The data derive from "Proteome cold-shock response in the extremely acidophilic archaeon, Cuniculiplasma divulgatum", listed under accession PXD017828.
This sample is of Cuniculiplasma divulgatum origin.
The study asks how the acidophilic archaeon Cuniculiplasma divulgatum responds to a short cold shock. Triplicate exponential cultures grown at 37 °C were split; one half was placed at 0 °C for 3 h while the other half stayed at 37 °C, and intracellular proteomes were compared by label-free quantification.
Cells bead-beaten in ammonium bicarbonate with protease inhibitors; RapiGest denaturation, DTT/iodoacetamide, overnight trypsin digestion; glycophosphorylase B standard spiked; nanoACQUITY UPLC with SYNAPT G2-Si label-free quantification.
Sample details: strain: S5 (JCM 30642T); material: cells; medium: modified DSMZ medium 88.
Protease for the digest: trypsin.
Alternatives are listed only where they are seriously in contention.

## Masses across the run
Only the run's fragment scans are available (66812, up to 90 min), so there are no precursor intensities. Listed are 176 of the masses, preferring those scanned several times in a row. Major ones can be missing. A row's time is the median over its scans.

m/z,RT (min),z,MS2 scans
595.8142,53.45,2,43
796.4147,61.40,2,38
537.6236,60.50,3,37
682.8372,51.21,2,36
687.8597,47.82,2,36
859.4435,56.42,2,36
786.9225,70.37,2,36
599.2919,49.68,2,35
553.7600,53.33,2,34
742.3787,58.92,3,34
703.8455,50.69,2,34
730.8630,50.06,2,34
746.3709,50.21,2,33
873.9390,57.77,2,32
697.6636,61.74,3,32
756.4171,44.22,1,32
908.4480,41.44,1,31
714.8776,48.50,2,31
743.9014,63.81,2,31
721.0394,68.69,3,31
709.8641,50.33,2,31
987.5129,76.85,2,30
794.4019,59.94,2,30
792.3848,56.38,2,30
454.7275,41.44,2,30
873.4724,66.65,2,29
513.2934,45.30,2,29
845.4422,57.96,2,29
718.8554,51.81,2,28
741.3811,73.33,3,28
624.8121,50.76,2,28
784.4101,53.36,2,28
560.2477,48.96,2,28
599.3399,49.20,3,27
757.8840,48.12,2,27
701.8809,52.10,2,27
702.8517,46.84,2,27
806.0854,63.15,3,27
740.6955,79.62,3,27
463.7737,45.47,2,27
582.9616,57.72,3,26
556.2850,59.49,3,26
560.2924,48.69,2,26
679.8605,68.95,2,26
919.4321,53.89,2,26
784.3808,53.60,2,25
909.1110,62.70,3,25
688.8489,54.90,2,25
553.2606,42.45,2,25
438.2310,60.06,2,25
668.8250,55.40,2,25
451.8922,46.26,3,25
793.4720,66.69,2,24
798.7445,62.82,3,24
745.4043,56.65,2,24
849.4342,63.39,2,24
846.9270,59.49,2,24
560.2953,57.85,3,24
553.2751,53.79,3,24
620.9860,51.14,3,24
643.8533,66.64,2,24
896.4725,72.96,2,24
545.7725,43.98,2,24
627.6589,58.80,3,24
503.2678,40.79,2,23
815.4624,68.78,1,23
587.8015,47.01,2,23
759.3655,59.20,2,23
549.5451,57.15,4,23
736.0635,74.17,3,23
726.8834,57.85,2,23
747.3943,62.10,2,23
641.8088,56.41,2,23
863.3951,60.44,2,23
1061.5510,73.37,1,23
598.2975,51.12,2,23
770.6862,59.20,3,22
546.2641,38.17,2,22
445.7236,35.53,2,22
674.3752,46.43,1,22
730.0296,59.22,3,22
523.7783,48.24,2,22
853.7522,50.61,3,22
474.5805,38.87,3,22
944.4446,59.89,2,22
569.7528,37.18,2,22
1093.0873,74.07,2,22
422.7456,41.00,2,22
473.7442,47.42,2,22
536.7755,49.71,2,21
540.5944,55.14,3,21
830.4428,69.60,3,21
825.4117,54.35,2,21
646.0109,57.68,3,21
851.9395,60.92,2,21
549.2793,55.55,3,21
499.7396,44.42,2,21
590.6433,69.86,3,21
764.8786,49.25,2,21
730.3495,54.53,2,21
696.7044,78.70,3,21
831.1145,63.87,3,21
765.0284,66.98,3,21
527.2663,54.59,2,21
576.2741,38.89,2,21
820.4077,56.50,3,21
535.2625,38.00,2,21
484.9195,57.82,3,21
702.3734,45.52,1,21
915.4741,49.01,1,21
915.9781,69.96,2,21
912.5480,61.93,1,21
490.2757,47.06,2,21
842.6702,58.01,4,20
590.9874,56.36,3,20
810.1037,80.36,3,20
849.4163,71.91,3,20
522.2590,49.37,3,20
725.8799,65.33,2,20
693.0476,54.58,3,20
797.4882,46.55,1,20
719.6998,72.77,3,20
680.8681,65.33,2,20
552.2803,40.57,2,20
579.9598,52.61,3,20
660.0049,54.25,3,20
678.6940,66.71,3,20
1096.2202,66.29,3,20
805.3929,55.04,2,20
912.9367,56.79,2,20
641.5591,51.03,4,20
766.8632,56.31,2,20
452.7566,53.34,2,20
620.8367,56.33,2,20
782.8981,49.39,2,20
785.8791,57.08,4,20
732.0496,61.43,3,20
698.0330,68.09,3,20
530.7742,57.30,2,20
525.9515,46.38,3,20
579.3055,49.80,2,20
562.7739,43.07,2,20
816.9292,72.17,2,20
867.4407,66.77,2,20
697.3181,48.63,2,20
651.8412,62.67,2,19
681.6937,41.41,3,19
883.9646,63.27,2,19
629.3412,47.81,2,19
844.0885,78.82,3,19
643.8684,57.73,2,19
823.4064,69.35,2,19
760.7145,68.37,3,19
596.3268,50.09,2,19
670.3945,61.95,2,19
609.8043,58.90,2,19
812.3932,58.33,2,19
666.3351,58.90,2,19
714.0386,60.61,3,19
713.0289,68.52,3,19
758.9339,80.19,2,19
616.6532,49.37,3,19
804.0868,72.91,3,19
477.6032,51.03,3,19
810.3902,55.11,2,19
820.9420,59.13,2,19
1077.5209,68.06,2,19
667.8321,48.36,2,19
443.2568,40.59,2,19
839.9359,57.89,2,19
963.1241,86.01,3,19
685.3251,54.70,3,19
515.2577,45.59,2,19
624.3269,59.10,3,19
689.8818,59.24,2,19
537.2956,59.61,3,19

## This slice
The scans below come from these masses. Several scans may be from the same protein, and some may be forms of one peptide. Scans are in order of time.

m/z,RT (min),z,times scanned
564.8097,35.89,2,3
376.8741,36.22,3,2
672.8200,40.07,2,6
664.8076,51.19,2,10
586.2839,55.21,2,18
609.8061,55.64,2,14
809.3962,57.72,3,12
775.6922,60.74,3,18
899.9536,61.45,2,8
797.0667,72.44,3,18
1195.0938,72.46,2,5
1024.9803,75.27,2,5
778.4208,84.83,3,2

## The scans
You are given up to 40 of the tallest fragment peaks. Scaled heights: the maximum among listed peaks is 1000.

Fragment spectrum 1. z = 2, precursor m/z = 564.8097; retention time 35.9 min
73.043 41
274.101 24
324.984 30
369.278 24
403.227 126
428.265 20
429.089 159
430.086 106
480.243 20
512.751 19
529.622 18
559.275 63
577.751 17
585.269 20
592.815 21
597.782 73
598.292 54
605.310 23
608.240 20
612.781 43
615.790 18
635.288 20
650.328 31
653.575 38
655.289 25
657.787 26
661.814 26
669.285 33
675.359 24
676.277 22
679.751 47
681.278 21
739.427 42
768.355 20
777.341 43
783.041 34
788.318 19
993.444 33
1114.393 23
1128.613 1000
Assignments: y3 (428.265) | b3 (274.101) | y7-NH3 (739.427) | precursor (1128.613)
Interpretation: SGEVGGLTRPR (toss-up)

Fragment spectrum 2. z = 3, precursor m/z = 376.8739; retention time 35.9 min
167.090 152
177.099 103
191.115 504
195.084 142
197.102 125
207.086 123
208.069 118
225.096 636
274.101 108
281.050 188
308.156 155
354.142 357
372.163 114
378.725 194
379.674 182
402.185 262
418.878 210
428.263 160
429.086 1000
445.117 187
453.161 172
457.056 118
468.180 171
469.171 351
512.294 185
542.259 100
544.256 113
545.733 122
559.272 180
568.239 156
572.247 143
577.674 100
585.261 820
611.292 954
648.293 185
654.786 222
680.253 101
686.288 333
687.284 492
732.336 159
Assignments: y7++ (378.725) | y8++ (428.263) | b3 (274.101) | y4-NH3 (512.294)
Interpretation: SGEVGGLTRPR (toss-up)

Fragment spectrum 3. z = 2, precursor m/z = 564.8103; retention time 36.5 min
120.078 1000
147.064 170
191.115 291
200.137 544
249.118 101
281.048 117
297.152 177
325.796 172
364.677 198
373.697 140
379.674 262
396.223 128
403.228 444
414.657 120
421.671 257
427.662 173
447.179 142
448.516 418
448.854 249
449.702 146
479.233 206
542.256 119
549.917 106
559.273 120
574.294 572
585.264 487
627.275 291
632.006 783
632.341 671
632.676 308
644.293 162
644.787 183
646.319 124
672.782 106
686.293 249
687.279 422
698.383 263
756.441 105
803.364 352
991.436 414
Assignments: y7 (756.441)
Interpretation: SGEVGGLTRPR (toss-up)

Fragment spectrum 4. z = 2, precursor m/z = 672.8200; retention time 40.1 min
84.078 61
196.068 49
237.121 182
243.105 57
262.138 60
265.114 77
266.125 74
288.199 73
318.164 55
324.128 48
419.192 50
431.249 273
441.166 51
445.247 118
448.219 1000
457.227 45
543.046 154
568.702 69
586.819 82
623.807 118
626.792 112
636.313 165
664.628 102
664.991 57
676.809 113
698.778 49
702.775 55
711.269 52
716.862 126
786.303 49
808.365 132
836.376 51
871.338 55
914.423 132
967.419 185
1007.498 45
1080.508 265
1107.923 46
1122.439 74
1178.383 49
Assignments: y6 (636.313) | y9 (967.419) | y10 (1080.508) | b2 (265.114) | a2 (237.121)
Interpretation: TYLDESSESVSK (very likely)

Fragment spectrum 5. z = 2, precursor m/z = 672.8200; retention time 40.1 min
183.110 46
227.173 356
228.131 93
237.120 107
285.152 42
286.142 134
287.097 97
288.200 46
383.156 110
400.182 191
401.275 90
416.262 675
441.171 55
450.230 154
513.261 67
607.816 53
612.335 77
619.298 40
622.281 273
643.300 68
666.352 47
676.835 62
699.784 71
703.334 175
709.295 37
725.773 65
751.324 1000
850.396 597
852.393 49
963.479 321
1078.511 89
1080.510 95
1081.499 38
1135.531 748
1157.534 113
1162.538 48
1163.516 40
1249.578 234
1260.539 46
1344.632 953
Assignments: y8 (852.393) | y10 (1080.510) | b5 (622.281) | b6 (709.295) | y6-NH3 (619.298) | a2 (237.120)
Interpretation: TYLDESSESVSK (very likely)

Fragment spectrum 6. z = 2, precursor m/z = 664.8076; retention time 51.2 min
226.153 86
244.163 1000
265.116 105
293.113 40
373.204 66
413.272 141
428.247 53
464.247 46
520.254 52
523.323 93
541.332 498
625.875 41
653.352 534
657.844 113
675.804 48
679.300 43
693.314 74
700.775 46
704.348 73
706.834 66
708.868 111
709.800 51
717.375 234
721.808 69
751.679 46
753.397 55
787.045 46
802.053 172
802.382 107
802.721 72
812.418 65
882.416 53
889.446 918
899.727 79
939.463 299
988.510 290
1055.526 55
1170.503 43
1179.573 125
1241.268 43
Assignments: y2 (244.163) | y4 (464.247) | y7 (753.397) | y9 (939.463) | b2 (293.113) | a2 (265.116)
Interpretation: EYPGEAAFYGPK (very likely)

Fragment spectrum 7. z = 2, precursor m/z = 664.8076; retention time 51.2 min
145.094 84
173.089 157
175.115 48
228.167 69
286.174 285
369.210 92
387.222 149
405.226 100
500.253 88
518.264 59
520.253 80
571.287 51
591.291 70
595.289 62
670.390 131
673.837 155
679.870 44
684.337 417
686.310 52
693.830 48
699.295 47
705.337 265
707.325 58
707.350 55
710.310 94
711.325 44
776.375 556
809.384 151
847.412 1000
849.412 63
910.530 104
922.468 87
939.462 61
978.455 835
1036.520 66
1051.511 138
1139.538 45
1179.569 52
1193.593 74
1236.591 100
Assignments: y9 (939.462) | y10 (1036.520) | y11-H2O++ (591.291)
Interpretation: EYPGEAAFYGPK (toss-up)

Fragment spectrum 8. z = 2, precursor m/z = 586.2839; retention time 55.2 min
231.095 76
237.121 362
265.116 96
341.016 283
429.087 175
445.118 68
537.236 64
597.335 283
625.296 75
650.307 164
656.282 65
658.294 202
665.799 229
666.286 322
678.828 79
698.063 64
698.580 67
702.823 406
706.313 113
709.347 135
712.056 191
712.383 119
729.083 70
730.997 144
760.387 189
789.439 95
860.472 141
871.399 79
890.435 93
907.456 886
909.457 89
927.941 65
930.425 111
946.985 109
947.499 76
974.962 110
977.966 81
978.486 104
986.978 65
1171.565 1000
Assignments: y6 (760.387) | y7 (907.456) | b2 (265.116) | y7-NH3 (890.435) | a2 (237.121) | precursor (1171.565)
Interpretation: TYFDEIEVR (very likely)

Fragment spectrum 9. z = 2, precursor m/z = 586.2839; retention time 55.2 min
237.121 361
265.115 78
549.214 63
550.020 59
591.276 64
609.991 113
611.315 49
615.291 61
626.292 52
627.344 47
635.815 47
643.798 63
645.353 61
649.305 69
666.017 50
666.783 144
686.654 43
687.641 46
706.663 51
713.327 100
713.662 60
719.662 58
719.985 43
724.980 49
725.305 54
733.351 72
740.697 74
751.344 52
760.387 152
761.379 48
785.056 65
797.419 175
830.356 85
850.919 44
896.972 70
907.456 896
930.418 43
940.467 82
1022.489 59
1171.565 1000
The same precursor as scan 8 and at about the same time. Recurring here: that scan's b2, y6 and y7.
Assignments: y5 (645.353) | y6 (760.387) | y7 (907.456) | b2 (265.115) | y5-H2O (627.344) | b6-H2O (751.344) | a2 (237.121) | precursor (1171.565)
Interpretation: TYFDEIEVR (very likely)

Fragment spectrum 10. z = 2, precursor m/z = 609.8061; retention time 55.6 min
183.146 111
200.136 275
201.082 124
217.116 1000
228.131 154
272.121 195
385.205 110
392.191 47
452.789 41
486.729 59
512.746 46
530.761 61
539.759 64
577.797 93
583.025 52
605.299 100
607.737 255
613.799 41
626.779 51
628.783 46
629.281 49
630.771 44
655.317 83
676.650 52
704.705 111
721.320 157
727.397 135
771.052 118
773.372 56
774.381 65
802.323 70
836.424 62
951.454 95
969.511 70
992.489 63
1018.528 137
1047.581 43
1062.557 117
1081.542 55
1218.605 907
Assignments: y3 (392.191) | y6 (721.320) | y9 (1018.528) | b2 (201.082) | b3 (272.121) | b4 (385.205)
Interpretation: AEALLDDVMNK (very likely)

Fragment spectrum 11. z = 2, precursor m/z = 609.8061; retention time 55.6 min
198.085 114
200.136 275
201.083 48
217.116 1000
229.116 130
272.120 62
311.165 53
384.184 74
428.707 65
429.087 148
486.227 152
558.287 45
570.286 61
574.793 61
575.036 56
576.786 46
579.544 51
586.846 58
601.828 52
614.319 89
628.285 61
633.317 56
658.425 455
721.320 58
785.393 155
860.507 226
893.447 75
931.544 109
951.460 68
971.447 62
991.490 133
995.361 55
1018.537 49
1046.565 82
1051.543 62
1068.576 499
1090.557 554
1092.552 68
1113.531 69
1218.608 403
The same precursor as scan 10 and at about the same time. Recurring here: that scan's b3, y6 and y9.
Assignments: y6 (721.320) | y9 (1018.537) | b3 (272.120) | precursor (1218.608)
Interpretation: AEALLDDVMNK (very likely)

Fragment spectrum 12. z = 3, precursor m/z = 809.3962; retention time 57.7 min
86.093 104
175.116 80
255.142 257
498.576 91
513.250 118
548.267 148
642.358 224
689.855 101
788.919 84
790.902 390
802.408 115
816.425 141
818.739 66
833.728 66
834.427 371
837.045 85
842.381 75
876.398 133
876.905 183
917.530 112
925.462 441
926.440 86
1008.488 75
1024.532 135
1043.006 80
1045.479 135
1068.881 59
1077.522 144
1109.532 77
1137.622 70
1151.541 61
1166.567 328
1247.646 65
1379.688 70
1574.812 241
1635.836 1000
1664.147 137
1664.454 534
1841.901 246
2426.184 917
Assignments: none
Interpretation: unidentified

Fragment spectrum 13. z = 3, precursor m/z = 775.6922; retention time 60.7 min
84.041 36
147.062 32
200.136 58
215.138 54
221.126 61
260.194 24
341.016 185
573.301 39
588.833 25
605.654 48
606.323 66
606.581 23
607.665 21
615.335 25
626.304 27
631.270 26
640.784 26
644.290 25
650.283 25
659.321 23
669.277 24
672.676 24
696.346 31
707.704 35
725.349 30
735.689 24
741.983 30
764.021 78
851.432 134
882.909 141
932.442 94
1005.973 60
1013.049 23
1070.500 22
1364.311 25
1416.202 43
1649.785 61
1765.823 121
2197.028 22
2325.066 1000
Assignments: y7 (851.432) | y14 (1649.785) | y15++ (882.909) | y16++ (932.442) | y17++ (1005.973) | y18++ (1070.500) | y19 (2197.028) | precursor (2325.066)
Interpretation: QGEFVDFC(cam)TGPHVPDTSYIR (very likely)

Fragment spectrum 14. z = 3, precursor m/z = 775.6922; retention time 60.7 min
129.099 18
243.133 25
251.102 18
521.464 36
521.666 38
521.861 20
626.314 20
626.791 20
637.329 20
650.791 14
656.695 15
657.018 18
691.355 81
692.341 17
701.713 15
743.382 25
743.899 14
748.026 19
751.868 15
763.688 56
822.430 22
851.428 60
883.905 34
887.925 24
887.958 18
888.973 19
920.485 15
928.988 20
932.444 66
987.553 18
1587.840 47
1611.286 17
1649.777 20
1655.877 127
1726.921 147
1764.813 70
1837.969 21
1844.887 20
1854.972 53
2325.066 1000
The same precursor as scan 13 and at about the same time. Shared peaks include that scan's y7, y14 and y16++.
Assignments: y7 (851.428) | y13++ (751.868) | y14 (1649.777) | y15 (1764.813) | y16++ (932.444) | precursor (2325.066)
Interpretation: QGEFVDFC(cam)TGPHVPDTSYIR (very likely)

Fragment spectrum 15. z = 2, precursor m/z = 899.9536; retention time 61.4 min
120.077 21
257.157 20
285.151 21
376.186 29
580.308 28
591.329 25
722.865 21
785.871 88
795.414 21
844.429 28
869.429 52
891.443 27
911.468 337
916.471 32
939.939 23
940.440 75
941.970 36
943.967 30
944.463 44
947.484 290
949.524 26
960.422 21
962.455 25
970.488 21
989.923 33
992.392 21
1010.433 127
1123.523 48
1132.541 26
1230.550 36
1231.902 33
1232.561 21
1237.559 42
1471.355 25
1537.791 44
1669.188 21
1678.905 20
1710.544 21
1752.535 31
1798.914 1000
Assignments: y10-NH3 (1230.550) | precursor-NH3++ (891.443)
Interpretation: LNAGPVVENGFYYDIK (long shot)

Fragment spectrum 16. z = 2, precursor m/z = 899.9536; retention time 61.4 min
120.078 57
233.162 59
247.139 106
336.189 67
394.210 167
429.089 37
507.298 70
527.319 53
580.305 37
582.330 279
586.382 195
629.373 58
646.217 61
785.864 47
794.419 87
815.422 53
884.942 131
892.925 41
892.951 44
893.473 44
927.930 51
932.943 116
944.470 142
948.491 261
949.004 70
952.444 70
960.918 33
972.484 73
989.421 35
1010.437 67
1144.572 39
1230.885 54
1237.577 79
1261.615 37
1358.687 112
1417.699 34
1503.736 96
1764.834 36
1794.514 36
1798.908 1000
Assignments: b12 (1261.615) | precursor (1798.908) | imm F (120.078)
Interpretation: LNAGPVVENGFYYDIK (toss-up)

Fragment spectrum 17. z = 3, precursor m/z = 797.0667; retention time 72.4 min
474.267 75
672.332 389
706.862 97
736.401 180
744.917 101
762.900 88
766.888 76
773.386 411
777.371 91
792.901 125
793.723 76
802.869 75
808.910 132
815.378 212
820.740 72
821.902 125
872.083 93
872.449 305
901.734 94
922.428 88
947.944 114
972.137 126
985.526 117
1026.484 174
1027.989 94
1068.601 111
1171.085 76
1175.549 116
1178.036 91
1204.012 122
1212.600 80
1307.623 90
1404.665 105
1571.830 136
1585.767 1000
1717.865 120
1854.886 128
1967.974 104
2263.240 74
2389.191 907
Assignments: y6 (672.332) | y7 (773.386) | y8 (872.449) | y9 (985.526) | b14 (1404.665) | b17 (1717.865) | precursor (2389.191)
Interpretation: ADGSIISFEENAAVLVTPDGEVR (toss-up)

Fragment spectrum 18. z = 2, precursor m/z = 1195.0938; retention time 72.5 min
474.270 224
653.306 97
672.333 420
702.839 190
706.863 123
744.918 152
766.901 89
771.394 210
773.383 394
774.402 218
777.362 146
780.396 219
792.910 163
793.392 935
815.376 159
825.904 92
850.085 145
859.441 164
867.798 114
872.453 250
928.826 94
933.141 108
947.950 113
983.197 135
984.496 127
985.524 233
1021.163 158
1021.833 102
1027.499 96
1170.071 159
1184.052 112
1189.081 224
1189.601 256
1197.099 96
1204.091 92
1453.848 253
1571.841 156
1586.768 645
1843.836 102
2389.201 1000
Assignments: y6 (672.333) | y7 (773.383) | y8 (872.453) | y9 (985.524) | precursor (2389.201)
Interpretation: ADGSIISFEENAAVLVTPDGEVR (toss-up)

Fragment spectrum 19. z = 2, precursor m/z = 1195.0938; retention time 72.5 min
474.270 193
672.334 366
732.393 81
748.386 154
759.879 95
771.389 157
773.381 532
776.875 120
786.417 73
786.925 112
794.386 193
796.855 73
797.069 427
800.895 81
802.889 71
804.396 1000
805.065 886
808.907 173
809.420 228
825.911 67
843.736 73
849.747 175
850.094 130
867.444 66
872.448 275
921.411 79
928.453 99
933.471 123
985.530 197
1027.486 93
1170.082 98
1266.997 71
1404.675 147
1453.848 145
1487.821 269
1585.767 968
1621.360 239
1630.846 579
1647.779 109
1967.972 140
Assignments: y6 (672.334) | y7 (773.381) | y8 (872.448) | y9 (985.530) | b14 (1404.675)
Interpretation: ADGSIISFEENAAVLVTPDGEVR (toss-up)

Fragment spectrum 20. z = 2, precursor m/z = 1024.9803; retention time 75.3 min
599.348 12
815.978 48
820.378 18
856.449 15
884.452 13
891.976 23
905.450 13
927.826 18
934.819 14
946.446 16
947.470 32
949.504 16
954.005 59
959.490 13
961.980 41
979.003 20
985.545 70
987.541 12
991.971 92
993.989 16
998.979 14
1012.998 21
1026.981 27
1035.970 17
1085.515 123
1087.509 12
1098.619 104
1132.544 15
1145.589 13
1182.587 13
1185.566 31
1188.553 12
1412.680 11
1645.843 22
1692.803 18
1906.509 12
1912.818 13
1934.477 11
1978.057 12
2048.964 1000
Assignments: y8 (946.446) | y9 (1132.544) | b9-H2O (1085.515) | precursor (2048.964)
Interpretation: DLEPDFSLWDNATEQLR (toss-up)

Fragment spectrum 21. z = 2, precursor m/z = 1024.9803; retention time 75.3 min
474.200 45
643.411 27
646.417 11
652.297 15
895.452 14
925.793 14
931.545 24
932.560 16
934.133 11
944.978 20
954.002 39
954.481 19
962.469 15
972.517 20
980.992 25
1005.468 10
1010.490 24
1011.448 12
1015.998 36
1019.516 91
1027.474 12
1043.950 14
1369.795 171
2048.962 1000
Assignments: precursor (2048.962)
Interpretation: DLEPDFSLWDNATEQLR (toss-up)

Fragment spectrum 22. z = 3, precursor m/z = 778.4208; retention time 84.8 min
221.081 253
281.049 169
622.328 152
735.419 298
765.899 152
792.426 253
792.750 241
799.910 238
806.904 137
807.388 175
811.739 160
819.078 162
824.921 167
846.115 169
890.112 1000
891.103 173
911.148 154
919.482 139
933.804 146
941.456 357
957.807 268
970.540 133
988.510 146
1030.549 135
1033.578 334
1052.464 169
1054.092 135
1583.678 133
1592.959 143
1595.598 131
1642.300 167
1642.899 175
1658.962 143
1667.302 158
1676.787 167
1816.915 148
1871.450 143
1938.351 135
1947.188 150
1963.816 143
Assignments: none
Interpretation: no confident match

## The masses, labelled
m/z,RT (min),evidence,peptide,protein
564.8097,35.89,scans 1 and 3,SGEVGGLTRPR (uncertain),"thrS, if the peptide is right"
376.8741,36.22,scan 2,SGEVGGLTRPR (uncertain),"thrS, if the peptide is right"
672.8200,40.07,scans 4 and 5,TYLDESSESVSK,thrS
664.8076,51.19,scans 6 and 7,EYPGEAAFYGPK,thrS
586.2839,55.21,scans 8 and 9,TYFDEIEVR,thrS
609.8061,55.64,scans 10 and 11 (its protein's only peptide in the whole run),AEALLDDVMNK,rpl22 (rests on one peptide)
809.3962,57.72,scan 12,unknown,-
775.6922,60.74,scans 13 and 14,QGEFVDFC(cam)TGPHVPDTSYIR,thrS
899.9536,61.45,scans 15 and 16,LNAGPVVENGFYYDIK (only a guess),"thrS, if the peptide is right"
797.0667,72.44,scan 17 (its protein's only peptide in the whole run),ADGSIISFEENAAVLVTPDGEVR (uncertain),"rpl14, if the peptide is right (rests on one peptide)"
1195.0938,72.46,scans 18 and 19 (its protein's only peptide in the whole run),ADGSIISFEENAAVLVTPDGEVR (uncertain),"rpl14, if the peptide is right (rests on one peptide)"
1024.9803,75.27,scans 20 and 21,DLEPDFSLWDNATEQLR (uncertain),"thrS, if the peptide is right"
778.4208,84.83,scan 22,unknown,-

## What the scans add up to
- Scans 4, 5, 6, 8, 9, 13 and 14: 4 peptides of Threonine--tRNA ligase (thrS, A0A1N5W2H3). These scans cover residues 159-178, 396-404, 480-491 and 595-606 of its 666 residues. Scans 1, 2, 3, 7, 15, 16, 20 and 21 may belong here too.